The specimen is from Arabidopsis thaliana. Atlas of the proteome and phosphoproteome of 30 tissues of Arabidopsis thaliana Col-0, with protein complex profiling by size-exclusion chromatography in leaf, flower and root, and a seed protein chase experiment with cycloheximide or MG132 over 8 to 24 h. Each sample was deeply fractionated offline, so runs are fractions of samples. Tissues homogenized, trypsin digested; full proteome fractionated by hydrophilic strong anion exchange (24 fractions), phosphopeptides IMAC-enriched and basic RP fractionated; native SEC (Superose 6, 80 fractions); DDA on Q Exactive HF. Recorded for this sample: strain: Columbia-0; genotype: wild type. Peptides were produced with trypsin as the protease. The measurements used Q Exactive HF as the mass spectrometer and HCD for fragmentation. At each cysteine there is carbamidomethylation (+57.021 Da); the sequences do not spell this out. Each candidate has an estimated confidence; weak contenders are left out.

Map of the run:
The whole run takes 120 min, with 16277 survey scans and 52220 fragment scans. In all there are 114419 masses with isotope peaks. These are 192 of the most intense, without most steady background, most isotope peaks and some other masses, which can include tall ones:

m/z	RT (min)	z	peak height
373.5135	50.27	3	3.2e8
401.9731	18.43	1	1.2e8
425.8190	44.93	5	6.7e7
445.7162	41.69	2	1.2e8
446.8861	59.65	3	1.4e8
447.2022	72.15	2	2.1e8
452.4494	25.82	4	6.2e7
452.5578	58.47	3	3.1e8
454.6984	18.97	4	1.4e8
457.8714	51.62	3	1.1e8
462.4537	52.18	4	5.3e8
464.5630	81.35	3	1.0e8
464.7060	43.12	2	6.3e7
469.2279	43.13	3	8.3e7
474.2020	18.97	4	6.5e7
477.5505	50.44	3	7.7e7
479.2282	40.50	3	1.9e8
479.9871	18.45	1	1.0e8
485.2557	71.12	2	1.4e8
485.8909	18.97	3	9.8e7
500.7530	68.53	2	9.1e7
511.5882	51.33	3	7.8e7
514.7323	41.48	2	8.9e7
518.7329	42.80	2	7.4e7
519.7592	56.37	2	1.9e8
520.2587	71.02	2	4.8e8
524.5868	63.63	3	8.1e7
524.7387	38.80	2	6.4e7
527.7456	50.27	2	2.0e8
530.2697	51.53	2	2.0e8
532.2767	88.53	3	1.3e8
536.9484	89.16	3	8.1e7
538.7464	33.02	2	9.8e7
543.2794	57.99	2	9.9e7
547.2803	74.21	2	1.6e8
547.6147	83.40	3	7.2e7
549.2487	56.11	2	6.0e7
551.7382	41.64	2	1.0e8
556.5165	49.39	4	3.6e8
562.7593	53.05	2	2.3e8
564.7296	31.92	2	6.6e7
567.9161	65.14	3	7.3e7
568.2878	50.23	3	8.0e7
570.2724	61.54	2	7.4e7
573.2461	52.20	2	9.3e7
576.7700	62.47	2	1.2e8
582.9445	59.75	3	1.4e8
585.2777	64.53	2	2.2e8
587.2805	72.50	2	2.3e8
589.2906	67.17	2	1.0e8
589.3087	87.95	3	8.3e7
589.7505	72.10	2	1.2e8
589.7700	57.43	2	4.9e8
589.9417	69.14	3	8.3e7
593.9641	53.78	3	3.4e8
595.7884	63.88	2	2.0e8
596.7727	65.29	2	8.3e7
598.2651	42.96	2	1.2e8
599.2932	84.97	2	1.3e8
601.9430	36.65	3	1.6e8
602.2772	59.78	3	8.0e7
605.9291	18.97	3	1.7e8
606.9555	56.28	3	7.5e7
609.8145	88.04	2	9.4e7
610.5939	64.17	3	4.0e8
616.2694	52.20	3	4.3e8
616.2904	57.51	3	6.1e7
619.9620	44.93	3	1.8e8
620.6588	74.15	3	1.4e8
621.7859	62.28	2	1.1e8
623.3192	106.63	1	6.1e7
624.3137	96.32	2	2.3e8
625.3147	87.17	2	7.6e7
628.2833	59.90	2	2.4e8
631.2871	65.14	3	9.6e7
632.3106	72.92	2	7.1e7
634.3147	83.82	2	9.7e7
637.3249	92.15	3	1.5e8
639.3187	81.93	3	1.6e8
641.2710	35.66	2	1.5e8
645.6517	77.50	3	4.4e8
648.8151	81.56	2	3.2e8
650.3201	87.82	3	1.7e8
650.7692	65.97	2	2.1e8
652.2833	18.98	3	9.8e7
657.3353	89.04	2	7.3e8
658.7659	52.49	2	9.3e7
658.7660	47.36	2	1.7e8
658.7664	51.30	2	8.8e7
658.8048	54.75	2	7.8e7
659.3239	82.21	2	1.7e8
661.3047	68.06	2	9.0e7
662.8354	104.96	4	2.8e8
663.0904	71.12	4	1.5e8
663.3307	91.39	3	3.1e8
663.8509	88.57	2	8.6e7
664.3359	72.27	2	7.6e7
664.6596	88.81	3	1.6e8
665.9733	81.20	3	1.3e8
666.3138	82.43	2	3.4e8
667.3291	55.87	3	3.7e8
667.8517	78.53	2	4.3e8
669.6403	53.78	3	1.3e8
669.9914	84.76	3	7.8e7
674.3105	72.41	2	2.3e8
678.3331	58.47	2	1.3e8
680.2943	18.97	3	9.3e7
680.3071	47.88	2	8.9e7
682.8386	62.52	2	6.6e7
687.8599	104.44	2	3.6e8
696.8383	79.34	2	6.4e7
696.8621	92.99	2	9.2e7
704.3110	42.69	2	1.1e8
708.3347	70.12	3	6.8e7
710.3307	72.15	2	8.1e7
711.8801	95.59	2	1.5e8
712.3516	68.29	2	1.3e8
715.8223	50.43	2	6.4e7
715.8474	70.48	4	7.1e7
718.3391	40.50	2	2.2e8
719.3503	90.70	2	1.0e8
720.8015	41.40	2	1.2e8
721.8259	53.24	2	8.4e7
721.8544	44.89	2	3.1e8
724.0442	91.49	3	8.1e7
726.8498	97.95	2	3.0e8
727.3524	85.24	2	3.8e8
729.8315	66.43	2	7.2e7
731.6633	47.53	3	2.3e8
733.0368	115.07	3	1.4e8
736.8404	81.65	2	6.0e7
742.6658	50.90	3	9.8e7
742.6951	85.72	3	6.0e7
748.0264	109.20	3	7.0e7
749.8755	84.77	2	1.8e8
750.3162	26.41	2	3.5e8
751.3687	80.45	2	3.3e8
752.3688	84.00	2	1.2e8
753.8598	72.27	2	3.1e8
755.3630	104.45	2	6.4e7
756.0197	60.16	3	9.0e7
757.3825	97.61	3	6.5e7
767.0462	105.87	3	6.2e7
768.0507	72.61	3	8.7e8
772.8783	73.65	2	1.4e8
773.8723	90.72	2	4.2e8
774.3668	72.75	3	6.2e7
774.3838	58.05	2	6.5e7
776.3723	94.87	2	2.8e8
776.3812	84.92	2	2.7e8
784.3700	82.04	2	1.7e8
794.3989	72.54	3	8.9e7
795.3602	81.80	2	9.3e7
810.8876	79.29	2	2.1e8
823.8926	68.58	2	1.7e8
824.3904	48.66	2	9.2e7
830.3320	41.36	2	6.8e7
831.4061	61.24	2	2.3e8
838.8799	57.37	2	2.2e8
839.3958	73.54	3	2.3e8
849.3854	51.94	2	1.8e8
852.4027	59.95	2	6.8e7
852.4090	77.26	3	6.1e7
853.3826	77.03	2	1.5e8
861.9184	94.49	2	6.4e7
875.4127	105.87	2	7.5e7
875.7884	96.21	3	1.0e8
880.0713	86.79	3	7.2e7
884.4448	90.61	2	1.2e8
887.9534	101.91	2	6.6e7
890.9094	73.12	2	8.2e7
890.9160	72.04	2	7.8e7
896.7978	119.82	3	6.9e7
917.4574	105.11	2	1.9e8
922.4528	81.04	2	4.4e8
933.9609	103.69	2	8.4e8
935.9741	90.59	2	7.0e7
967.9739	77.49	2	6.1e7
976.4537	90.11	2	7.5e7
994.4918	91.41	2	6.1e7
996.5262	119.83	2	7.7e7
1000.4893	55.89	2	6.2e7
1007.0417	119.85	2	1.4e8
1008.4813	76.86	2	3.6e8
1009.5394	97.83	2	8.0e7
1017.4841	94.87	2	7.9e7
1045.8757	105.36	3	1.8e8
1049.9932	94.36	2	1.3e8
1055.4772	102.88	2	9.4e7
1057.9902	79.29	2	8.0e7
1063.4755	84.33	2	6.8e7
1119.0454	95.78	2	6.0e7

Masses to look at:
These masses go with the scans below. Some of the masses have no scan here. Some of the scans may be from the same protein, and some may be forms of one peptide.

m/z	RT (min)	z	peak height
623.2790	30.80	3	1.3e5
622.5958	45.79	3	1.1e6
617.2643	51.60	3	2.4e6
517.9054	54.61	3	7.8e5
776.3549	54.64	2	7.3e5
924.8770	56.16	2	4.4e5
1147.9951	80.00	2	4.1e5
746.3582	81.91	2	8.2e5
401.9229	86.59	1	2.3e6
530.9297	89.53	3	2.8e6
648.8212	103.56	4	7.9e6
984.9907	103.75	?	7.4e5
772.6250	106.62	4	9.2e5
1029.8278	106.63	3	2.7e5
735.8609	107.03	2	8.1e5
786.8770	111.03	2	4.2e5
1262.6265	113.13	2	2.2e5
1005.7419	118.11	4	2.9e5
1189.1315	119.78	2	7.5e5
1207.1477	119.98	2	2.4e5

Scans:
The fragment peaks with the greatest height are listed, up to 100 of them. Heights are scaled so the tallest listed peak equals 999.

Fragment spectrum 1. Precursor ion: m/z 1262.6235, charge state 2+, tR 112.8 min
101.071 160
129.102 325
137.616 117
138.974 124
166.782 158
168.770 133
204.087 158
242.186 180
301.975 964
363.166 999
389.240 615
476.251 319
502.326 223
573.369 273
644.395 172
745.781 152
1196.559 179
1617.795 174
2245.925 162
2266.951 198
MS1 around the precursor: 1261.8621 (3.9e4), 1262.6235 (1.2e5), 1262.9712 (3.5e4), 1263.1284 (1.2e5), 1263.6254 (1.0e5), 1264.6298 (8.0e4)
Annotation:
y3: 389.240
y4: 502.326
y5: 573.369
y6: 644.395
b3: 363.166
b4: 476.251
internal IK: 242.186
immonium Q: 101.071
ID: YAQLWTQQNSSVDMLDAAIKLE, strong, 90%

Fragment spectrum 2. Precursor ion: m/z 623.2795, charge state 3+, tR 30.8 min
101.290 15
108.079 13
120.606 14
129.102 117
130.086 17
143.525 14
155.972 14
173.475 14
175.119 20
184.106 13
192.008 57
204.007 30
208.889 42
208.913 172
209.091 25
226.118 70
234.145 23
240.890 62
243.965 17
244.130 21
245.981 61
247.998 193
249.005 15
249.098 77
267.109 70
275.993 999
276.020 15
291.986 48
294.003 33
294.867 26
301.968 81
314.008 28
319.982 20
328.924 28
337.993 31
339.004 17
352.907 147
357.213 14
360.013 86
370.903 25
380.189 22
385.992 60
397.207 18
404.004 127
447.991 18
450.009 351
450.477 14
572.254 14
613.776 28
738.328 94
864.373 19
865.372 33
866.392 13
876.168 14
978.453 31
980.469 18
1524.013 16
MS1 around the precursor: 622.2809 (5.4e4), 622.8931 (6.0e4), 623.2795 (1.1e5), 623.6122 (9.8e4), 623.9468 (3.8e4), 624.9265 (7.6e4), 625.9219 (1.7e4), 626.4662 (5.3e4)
Annotation:
y2: 234.145
y3: 397.207
y6: 738.328
y8: 980.469
b2: 244.130
b3: 357.213
y1-H2O: 129.102
y1-NH3: 130.086
b2-H2O: 226.118
ID: DKLDEGDN[Deamidated]NKPEDYSK, moderate, 65% / DKLDEGDNNKPEDYSK as its M+1 isotope, very weak, 15% / DKLDEGDNN[Deamidated]KPEDYSK, very weak, 5%

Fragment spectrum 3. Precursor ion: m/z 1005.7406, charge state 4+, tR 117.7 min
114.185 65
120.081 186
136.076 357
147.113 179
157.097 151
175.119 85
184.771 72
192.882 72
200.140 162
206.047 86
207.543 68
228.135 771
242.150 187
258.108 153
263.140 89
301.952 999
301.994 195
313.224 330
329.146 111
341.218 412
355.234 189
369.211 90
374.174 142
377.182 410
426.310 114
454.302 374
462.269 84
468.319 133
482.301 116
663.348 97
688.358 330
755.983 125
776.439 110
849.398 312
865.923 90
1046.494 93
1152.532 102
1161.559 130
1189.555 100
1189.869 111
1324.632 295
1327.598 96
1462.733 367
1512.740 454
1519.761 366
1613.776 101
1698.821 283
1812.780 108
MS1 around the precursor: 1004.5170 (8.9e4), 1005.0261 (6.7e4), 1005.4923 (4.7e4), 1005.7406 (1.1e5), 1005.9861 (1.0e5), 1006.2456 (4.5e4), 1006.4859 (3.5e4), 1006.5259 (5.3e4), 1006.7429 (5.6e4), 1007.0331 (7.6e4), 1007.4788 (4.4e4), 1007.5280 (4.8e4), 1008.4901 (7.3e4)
Annotation: no assignments
ID: none found

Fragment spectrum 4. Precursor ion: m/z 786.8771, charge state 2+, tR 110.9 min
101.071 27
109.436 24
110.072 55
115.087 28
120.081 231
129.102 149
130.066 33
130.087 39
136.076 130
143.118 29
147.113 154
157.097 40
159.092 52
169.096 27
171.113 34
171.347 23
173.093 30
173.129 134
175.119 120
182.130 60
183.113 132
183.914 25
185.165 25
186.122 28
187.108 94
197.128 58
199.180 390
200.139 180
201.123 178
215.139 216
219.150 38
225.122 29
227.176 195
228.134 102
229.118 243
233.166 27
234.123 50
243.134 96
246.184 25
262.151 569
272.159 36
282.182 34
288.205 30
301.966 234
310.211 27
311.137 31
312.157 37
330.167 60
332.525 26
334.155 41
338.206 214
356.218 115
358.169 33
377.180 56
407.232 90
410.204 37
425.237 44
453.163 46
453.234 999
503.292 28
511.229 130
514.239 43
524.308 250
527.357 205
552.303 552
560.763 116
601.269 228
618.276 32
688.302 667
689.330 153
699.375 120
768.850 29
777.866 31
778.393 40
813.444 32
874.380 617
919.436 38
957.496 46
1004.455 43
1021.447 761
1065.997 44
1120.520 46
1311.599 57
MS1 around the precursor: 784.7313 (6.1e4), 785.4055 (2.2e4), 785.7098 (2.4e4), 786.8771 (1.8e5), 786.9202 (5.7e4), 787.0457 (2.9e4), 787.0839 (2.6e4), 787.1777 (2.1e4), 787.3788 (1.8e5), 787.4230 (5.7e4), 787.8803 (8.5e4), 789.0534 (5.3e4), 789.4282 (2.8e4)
Annotation:
y1: 175.119
y2: 262.151
y3: 377.180
y4: 514.239
y5: 601.269
y6: 688.302
y7: 874.380
y8: 1021.447
y8^2: 511.229
y9: 1120.520
y9^2: 560.763
y10^2: 618.276
b2: 225.122
b3: 338.206
b4: 453.234
b5: 552.303
b6: 699.375
b11: 1311.599
a2: 197.128
a3: 310.211
a4: 425.237
a5: 524.308
prec-H2O^2: 777.866
internal LL-CO: 199.180
internal LD-CO: 201.123
internal LL: 227.176
internal LD: 229.118
internal FW: 334.155
immonium Q: 101.071
immonium H: 110.072
immonium F: 120.081
immonium W: 159.092
ID: [Gln->pyro-Glu]-QLLDVFWSSHDSR, very strong, 99%

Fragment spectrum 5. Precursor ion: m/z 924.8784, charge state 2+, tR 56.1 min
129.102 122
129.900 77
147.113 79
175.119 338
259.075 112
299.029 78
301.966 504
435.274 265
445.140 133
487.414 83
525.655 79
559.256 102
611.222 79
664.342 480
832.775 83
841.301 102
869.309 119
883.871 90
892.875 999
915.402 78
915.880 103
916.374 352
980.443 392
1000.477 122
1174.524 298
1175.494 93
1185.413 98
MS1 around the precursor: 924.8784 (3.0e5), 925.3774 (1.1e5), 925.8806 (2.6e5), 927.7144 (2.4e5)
Annotation:
y1: 175.119
y3: 435.274
y6: 664.342
y9: 980.443
y10^2: 559.256
y11: 1174.524
b2: 259.075
b4: 445.140
b8: 869.309
b11: 1185.413
prec-CH4SO^2: 892.875
prec-H2O^2: 915.880
ID: [Gln->pyro-Glu]-QM[Oxidation]EGETGHSNDGGDLFR, very strong, 99%

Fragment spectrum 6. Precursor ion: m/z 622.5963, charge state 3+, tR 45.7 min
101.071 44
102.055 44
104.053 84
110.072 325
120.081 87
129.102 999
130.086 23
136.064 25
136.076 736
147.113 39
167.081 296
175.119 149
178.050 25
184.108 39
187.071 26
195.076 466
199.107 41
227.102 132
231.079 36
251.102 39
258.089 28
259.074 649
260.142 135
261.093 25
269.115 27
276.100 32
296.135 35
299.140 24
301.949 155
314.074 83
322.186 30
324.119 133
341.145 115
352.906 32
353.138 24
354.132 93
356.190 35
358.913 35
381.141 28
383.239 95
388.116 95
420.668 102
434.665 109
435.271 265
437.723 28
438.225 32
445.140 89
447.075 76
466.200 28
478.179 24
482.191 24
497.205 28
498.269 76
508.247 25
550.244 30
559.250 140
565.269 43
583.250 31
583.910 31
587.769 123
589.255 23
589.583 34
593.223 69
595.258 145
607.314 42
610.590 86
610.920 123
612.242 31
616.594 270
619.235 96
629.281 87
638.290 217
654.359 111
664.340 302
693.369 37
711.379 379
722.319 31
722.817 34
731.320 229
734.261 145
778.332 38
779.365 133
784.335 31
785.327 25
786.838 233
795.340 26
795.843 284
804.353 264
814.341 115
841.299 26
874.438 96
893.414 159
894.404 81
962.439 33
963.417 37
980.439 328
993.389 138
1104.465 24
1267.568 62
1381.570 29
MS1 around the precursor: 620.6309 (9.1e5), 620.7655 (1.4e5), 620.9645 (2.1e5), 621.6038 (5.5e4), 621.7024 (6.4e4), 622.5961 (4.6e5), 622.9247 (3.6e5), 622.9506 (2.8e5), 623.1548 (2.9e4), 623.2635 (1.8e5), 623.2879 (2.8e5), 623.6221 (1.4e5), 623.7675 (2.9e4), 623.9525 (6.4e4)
Relative to scan 5, this peptide measures about 17.02 Da heavier. Recurring here: that scan's y1, y3, y6, y9 and y10^2. Shifted by that mass: that scan's b2 to 276.100.
Annotation:
y1: 175.119
y2: 322.186
y3: 435.271
y5: 607.314
y6: 664.340
y7: 779.365
y8: 893.414
y9: 980.439
y10^2: 559.250
y11^2: 587.769
y12^2: 638.290
y14^2: 731.320
y15^2: 795.843
b2: 276.100
y9-H2O: 962.439
y9-NH3: 963.417
y10-H2O^2: 550.244
y12-H2O^2: 629.281
y14-H2O^2: 722.319
y14-NH3^2: 722.817
y15-H2O^2: 786.838
b2-H2O: 258.089
b2-NH3: 259.074
b3-CH4SO: 341.145
b3-NH3: 388.116
b4-NH3: 445.140
b8-H2O^2: 434.665
b9-H2O^2: 478.179
a1: 101.071
prec-H2O^3: 616.594
internal EG: 187.071
internal TGH: 296.135
immonium E: 102.055
immonium M: 104.053
immonium H: 110.072
immonium F: 120.081
ID: QM[Oxidation]EGETGHSNDGGDLFR, very strong, 99%

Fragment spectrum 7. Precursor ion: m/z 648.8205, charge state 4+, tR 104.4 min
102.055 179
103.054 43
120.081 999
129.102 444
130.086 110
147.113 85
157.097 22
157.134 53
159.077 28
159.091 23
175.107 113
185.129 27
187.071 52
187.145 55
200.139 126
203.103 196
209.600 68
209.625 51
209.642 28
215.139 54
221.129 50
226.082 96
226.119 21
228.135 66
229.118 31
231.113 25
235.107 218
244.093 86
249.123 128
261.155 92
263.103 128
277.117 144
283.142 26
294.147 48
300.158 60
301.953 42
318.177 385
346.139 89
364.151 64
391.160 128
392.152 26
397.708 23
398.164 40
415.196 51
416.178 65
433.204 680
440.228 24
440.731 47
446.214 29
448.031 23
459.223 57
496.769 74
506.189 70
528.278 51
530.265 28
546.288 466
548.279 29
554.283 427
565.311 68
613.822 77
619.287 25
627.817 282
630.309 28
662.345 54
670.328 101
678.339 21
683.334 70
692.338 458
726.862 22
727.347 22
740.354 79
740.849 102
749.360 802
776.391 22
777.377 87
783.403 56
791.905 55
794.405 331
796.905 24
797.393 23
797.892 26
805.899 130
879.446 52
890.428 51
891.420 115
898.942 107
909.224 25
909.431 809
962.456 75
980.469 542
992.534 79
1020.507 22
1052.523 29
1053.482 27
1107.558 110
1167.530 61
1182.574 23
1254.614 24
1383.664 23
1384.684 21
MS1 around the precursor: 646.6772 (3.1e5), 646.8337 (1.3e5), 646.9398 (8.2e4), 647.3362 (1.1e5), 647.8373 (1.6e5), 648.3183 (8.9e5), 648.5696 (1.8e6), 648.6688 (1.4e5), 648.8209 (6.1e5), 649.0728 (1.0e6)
Annotation: no assignments
ID: unidentified

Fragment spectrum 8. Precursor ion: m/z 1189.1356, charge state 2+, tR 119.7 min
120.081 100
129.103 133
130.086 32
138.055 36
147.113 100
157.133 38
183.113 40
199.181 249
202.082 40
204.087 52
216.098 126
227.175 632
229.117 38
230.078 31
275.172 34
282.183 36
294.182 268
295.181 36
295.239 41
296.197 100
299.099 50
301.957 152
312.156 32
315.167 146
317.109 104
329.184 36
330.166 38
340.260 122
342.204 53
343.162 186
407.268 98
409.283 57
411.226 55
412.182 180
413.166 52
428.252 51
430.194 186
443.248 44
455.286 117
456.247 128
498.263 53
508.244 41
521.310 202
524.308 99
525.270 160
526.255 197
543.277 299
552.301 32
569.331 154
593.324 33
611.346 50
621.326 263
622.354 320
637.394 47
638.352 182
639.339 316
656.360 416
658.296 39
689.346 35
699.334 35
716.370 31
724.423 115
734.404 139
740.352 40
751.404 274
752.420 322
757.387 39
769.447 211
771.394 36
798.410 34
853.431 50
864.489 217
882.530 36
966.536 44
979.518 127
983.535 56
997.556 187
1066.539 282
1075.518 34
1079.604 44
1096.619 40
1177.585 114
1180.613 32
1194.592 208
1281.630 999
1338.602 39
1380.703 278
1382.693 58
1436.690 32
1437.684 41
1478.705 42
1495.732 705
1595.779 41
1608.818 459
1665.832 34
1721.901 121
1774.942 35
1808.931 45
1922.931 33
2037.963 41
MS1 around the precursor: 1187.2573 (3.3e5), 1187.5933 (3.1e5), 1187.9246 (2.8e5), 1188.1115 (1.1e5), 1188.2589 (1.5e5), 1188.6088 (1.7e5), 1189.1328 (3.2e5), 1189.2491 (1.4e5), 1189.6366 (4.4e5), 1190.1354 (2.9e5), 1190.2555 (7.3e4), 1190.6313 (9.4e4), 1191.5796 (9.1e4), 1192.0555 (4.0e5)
Annotation:
y1: 147.113
y2: 294.182
y3: 407.268
y4: 521.310
y5: 622.354
y6: 751.404
y7: 864.489
y8: 979.518
y9: 1066.539
y10: 1194.592
y11: 1281.630
y12: 1380.703
y13: 1495.732
y14: 1608.818
y15: 1721.901
y16: 1808.931
b2: 227.175
b3: 340.260
b4: 455.286
b5: 569.331
b6: 656.360
b7: 769.447
b8: 882.530
b9: 997.556
b10: 1096.619
y1-H2O: 129.103
y1-NH3: 130.086
y10-NH3: 1177.585
y13-NH3: 1478.705
b5-NH3: 552.301
b6-H2O: 638.352
b6-NH3: 639.339
b7-NH3: 752.420
b10-NH3: 1079.604
a2: 199.181
prec-NH3^2: 1180.613
internal NS: 202.082
internal SQ: 216.098
internal ID: 229.117
internal DN: 230.078
internal DNS-H2O: 299.099
internal NSL: 315.167
internal DNS: 317.109
internal TNL: 329.184
internal LID: 342.204
internal IDN: 343.162
internal NSLL: 428.252
internal IDNS: 430.194
internal LIDN: 456.247
immonium F: 120.081
ID: LLIDNSLLDVSQSDLETNLFK, strong, 90%

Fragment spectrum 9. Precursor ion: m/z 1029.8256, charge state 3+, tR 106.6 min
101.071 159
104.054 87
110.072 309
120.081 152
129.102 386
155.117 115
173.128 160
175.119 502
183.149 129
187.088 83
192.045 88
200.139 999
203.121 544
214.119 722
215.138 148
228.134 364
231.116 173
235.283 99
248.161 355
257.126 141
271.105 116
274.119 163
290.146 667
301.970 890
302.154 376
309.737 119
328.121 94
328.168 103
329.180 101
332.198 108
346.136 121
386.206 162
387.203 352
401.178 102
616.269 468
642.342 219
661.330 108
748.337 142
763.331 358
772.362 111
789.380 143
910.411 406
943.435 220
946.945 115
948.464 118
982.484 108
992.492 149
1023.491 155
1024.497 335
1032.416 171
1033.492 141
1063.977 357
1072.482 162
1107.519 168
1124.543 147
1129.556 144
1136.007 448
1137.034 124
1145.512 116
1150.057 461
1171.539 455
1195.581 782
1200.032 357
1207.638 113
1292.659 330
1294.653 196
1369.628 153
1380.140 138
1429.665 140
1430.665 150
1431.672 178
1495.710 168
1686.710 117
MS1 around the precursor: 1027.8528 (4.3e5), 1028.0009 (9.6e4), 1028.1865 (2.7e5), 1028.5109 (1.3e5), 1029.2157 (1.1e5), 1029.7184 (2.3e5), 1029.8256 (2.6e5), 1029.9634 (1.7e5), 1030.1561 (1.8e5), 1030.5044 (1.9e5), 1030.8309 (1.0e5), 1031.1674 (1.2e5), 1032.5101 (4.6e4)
Annotation:
y1: 175.119
y2: 290.146
y6: 616.269
y7: 763.331
y8: 910.411
y10: 1124.543
y11: 1195.581
y12: 1294.653
y21^2: 1150.057
y25^2: 1380.140
y26^2: 1430.665
b2: 228.134
b3: 329.180
b4: 386.206
b6: 661.330
b7: 789.380
b9: 1023.491
b13: 1429.665
b17^2: 946.945
b18^2: 982.484
y10-NH3: 1107.519
b7-NH3: 772.362
b19-NH3^2: 1024.497
a2: 200.139
internal IT: 215.138
internal QQ: 257.126
immonium Q: 101.071
immonium H: 110.072
immonium F: 120.081
ID: NITGFQQPHGFDSVQHVATLFFGGPDDR, very strong, 99%

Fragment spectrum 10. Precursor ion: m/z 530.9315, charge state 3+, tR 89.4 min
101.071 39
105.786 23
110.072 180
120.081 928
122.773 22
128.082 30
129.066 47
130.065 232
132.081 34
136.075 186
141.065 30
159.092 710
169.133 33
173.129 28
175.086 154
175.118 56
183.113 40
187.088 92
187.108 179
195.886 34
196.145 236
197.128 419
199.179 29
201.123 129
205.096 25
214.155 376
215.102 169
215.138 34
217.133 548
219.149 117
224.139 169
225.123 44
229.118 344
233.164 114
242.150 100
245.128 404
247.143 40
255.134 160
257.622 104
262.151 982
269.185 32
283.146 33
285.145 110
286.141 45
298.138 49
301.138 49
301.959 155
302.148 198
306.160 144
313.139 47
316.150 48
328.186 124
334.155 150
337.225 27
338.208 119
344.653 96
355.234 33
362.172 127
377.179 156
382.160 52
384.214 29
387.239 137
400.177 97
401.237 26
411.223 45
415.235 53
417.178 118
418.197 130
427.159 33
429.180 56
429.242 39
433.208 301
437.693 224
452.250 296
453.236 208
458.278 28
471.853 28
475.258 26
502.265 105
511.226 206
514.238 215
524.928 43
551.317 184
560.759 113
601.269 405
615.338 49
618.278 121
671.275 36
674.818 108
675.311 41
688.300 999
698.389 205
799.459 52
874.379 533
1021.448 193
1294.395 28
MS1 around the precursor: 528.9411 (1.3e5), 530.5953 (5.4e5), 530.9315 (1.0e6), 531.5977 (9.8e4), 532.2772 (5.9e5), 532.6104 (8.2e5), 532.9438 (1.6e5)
Annotation:
y1: 175.118
y2: 262.151
y3: 377.179
y4: 514.238
y4^2: 257.622
y5: 601.269
y5^2: 301.138
y6: 688.300
y6^2: 344.653
y7: 874.379
y7^2: 437.693
y8: 1021.448
y8^2: 511.226
y9^2: 560.759
y10^2: 618.278
y11^2: 674.818
b2: 242.150
b3: 355.234
y2-NH3: 245.128
y6-NH3: 671.275
y7-NH3^2: 429.180
b2-H2O: 224.139
b2-NH3: 225.123
b3-H2O: 337.225
b3-NH3: 338.208
b4-H2O: 452.250
b4-NH3: 453.236
b5-H2O: 551.317
b6-H2O: 698.389
a1: 101.071
a2: 214.155
internal DV-CO: 187.108
internal LD-CO: 201.123
internal DV: 215.102
internal VF-CO: 219.149
internal LD: 229.118
internal VF: 247.143
internal FW-CO: 306.160
internal LDV: 328.186
internal FW: 334.155
internal DVF: 362.172
internal SSHD: 427.159
internal LDVF: 475.258
immonium H: 110.072
immonium F: 120.081
immonium W: 159.092
ID: QLLDVFWSSHDSR as its M+1 isotope, very strong, 99%

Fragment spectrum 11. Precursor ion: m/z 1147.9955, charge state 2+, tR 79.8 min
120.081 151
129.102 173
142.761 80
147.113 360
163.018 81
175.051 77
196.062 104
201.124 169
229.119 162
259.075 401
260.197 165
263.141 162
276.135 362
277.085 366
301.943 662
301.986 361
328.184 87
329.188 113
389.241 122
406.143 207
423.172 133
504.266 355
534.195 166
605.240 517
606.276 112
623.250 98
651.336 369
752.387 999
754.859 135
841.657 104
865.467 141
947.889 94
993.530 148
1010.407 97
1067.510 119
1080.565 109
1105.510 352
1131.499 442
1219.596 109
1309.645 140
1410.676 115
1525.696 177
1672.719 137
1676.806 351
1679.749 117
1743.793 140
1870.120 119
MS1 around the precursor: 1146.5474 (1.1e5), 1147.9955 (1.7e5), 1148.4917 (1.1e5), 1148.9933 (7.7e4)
Annotation:
y1: 147.113
y2: 260.197
y3: 389.241
y4: 504.266
y5: 651.336
y6: 752.387
y7: 865.467
y9: 993.530
y10: 1080.565
y12: 1309.645
y13: 1410.676
y14: 1525.696
y15: 1672.719
y16: 1743.793
b2: 277.085
b5: 623.250
y1-H2O: 129.102
b2-H2O: 259.075
b3-H2O: 406.143
b4-H2O: 534.195
b5-H2O: 605.240
internal FQ: 276.135
internal M[Oxidation]FQ: 423.172
immonium F: 120.081
ID: EM[Oxidation]FQAM[Oxidation]DTDNSGAITFDELK, very strong, 99%

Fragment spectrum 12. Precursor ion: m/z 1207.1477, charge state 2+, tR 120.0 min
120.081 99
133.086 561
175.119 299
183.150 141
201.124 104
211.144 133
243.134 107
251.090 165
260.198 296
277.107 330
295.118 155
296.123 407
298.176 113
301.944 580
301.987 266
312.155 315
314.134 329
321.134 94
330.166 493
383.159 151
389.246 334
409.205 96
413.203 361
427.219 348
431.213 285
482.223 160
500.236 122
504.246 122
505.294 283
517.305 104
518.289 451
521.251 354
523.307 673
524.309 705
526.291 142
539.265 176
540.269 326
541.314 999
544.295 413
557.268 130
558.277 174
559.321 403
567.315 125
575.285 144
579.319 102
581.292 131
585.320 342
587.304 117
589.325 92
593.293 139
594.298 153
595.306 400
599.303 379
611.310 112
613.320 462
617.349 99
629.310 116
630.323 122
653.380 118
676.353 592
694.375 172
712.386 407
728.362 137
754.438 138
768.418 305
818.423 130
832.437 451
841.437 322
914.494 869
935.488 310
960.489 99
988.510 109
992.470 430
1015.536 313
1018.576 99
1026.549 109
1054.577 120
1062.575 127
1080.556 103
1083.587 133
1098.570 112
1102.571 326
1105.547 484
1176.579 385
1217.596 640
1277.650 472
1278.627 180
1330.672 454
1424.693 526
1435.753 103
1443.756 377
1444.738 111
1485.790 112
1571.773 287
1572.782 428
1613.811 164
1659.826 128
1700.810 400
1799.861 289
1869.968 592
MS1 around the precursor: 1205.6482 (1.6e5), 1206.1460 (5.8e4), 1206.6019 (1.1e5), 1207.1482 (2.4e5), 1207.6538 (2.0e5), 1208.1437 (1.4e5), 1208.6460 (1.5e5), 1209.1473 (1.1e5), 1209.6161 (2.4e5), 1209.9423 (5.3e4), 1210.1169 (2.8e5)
Annotation:
y1: 175.119
y3: 389.246
y4: 518.289
y5: 617.349
y8: 914.494
y9: 1015.536
y10: 1102.571
y11: 1217.596
y12: 1330.672
y13: 1443.756
y14: 1572.782
y15: 1659.826
y17: 1869.968
y17^2: 935.488
b2: 201.124
b3: 330.166
b5: 544.295
b7: 754.438
b10: 1083.587
y20-NH3^2: 1098.570
b3-H2O: 312.155
b5-H2O: 526.291
internal PLS: 298.176
internal PLSE: 427.219
internal SEIT: 431.213
internal PLSELL: 653.380
ID: LSEITPLSELLDSTPEAVETLR, strong, 85%

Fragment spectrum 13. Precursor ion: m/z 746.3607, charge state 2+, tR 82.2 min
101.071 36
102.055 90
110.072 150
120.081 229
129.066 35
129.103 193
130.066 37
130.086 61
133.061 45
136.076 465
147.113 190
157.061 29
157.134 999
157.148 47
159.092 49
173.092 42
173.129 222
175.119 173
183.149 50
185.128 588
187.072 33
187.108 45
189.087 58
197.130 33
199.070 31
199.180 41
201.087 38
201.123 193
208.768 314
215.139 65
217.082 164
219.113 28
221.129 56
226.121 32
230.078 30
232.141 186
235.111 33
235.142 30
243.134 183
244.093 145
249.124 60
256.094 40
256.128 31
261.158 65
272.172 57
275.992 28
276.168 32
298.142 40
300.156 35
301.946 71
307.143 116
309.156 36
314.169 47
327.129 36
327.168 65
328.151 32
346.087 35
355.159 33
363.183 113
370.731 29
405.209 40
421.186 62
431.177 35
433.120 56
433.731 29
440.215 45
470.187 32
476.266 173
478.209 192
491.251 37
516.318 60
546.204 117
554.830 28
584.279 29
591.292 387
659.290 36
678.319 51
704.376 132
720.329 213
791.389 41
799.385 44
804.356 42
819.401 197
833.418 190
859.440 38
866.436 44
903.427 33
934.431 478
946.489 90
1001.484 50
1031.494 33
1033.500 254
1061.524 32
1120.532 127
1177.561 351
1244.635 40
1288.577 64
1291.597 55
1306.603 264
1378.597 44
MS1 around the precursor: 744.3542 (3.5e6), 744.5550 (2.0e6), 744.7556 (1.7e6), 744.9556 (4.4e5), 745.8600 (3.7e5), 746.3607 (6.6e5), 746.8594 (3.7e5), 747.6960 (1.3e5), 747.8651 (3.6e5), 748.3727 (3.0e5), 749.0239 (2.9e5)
Annotation:
y1: 147.113
y2: 307.143
y3: 421.186
y4: 478.209
y5: 591.292
y6: 720.329
y7: 833.418
y9: 1061.524
b2: 201.123
b4: 431.177
b5: 546.204
b6: 659.290
y1-H2O: 129.103
y1-NH3: 130.086
b3-H2O: 298.142
a2: 173.129
internal ELG: 300.156
internal DDD: 346.087
internal SDDD: 433.120
immonium E: 102.055
ID: LSDDDLLELGNCK, strong, 90%
Probable second peptide in the scan: AIEGSVDDLDLMGR (2+), giving y1 175.119, b2 185.128, y2 232.141, b3 314.169, y3 363.183, y4 476.266, y6 704.376, y7 819.401, y8 934.431, y9 1033.500, y10 1120.532

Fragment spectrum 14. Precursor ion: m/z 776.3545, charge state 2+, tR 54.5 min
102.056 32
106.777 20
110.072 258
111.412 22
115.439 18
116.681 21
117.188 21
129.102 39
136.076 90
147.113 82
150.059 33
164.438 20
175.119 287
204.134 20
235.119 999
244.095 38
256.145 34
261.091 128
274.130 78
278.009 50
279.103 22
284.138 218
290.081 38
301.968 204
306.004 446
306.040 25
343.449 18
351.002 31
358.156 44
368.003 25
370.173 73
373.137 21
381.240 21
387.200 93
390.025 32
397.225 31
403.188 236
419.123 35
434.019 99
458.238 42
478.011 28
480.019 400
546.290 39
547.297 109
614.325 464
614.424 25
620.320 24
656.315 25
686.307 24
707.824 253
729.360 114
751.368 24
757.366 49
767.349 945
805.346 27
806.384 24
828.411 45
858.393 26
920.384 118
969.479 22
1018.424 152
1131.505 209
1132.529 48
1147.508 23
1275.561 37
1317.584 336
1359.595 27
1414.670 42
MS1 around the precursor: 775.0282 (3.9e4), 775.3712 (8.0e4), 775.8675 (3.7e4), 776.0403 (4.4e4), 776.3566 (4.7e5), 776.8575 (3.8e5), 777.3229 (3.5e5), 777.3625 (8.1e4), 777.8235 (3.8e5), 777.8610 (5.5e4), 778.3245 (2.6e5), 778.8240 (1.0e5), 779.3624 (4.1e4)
Annotation:
y1: 175.119
y3: 387.200
y4: 458.238
y6: 614.325
y7: 729.360
y8: 858.393
y9: 1018.424
y10: 1131.505
y11: 1317.584
y12^2: 707.824
b2: 235.119
y3-NH3: 370.173
b3-H2O: 403.188
b6-H2O: 805.346
b7-H2O: 920.384
b10-H2O: 1147.508
b12-H2O: 1359.595
prec-H2O^2: 767.349
internal PW-CO: 256.145
internal PW: 284.138
internal CE: 290.081
internal PWI: 397.225
immonium E: 102.056
immonium H: 110.072
ID: HPWICEN[Deamidated]GVAPDR, very strong, 99%

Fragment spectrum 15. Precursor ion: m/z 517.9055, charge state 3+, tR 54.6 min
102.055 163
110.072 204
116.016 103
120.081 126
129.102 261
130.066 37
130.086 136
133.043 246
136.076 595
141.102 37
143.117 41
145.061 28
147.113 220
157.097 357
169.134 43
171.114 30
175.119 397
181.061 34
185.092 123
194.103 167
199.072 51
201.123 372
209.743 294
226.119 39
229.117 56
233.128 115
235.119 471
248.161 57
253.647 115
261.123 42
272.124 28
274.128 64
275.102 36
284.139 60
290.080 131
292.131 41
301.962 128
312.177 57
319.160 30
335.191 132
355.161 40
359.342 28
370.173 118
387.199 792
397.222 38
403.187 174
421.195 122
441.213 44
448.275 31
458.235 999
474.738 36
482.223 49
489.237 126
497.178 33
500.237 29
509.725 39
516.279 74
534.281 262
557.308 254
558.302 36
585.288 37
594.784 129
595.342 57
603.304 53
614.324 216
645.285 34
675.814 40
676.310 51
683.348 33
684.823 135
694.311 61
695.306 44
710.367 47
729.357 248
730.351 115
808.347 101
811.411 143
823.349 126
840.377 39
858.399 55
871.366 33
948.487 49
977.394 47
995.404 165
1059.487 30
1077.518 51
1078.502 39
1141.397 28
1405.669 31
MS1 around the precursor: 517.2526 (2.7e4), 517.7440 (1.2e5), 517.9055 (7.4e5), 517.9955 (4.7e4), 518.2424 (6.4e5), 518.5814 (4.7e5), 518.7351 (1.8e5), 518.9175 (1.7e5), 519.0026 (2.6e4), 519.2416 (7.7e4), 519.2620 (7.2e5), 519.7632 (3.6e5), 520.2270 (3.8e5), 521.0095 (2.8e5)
Same neutral mass as scan 14, at another charge and at about the same time. The peaks in common include that scan's b2, y1, y3, y4, y6, y7 and y8.
Annotation:
y1: 175.119
y3: 387.199
y3^2: 194.103
y4: 458.235
y5: 557.308
y6: 614.324
y7: 729.357
y8: 858.399
b2: 235.119
b3: 421.195
b4: 534.281
b5: 694.311
b6: 823.349
b8: 995.404
y3-NH3: 370.173
y4-NH3: 441.213
y8-H2O: 840.377
b3-H2O: 403.187
b4-H2O: 516.279
b5-H2O: 676.310
b8-H2O: 977.394
internal GV-CO: 129.102
internal VA-CO: 143.117
internal GV: 157.097
internal VA: 171.114
internal N[Deamidated]GV: 272.124
internal PW: 284.139
internal CE: 290.080
internal PWI: 397.222
immonium E: 102.055
immonium H: 110.072
immonium C(cam): 133.043
ID: HPWICEN[Deamidated]GVAPDR, very strong, 99%

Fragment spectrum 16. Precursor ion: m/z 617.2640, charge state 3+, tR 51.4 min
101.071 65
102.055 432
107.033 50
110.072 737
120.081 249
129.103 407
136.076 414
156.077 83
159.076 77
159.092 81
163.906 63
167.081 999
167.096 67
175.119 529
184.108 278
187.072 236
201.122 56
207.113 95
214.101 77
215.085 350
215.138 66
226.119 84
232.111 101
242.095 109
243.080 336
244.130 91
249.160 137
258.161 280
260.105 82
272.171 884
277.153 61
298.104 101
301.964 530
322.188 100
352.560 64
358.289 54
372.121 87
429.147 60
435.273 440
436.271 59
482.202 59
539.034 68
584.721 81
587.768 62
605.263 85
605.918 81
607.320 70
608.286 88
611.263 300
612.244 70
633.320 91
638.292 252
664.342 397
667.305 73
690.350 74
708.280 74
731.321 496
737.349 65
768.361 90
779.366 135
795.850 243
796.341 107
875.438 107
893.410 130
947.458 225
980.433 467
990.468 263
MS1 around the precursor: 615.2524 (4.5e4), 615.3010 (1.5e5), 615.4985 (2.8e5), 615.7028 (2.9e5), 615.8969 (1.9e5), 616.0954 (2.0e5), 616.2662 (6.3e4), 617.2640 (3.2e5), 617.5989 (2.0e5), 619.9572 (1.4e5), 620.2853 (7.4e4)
Compared with scan 6, this peptide measures about 16.00 Da lighter. Shared peaks include that scan's y6, y7, y8, y9, y11^2, y12^2, y14^2 and y15^2. Moved by the same mass: scan 6's b2 to 260.105.
Annotation:
y1: 175.119
y2: 322.188
y3: 435.273
y5: 607.320
y6: 664.342
y7: 779.366
y8: 893.410
y9: 980.433
y11^2: 587.768
y12^2: 638.292
y14^2: 731.321
y15^2: 795.850
b2: 260.105
b2-H2O: 242.095
b2-NH3: 243.080
b3-NH3: 372.121
b4-NH3: 429.147
b11-H2O^2: 584.721
a1: 101.071
a2: 232.111
prec-H2O^3: 611.263
internal TG: 159.076
internal EG: 187.072
immonium E: 102.055
immonium H: 110.072
immonium F: 120.081
ID: QMEGETGHSNDGGDLFR, very strong, 99%

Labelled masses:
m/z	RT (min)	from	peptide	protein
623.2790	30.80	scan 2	DKLDEGDN[Deamidated]NKPEDYSK (uncertain)	CPK5
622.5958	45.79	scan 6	QM[Oxidation]EGETGHSNDGGDLFR	M3KE1
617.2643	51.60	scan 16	QMEGETGHSNDGGDLFR	M3KE1
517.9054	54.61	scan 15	HPWICEN[Deamidated]GVAPDR	CPK5 (or a close relative)
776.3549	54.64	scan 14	HPWICEN[Deamidated]GVAPDR	CPK5 (or a close relative)
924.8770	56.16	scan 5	[Gln->pyro-Glu]-QM[Oxidation]EGETGHSNDGGDLFR	M3KE1
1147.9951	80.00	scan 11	EM[Oxidation]FQAM[Oxidation]DTDNSGAITFDELK	CPK5
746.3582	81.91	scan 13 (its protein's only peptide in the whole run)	LSDDDLLELGNCK	URH1 (rests on one peptide)
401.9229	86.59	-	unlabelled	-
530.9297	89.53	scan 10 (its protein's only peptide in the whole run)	QLLDVFWSSHDSR as its M+1 isotope	MSRA5 (rests on one peptide)
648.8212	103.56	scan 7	unlabelled	-
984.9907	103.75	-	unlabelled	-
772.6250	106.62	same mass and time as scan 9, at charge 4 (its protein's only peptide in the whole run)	NITGFQQPHGFDSVQHVATLFFGGPDDR	CHX2 (rests on one peptide)
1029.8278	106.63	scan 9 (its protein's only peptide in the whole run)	NITGFQQPHGFDSVQHVATLFFGGPDDR	CHX2 (rests on one peptide)
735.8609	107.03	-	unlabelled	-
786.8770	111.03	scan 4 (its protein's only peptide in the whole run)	[Gln->pyro-Glu]-QLLDVFWSSHDSR	MSRA5 (rests on one peptide)
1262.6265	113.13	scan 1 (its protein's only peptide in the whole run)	YAQLWTQQNSSVDMLDAAIKLE	ABCB25 (rests on one peptide)
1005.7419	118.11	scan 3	unlabelled	-
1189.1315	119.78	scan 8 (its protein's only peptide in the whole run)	LLIDNSLLDVSQSDLETNLFK	MCI2.1 (rests on one peptide)
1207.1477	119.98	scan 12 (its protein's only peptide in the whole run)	LSEITPLSELLDSTPEAVETLR	SG1 (rests on one peptide)

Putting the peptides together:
- Scans 2, 11, 14 and 15: 3 peptides of Calcium-dependent protein kinase 5 (CPK5, Q38871). These scans cover residues 11-26, 352-364 and 405-424 of its 556 residues. 1 of the peptides could also come from a close relative.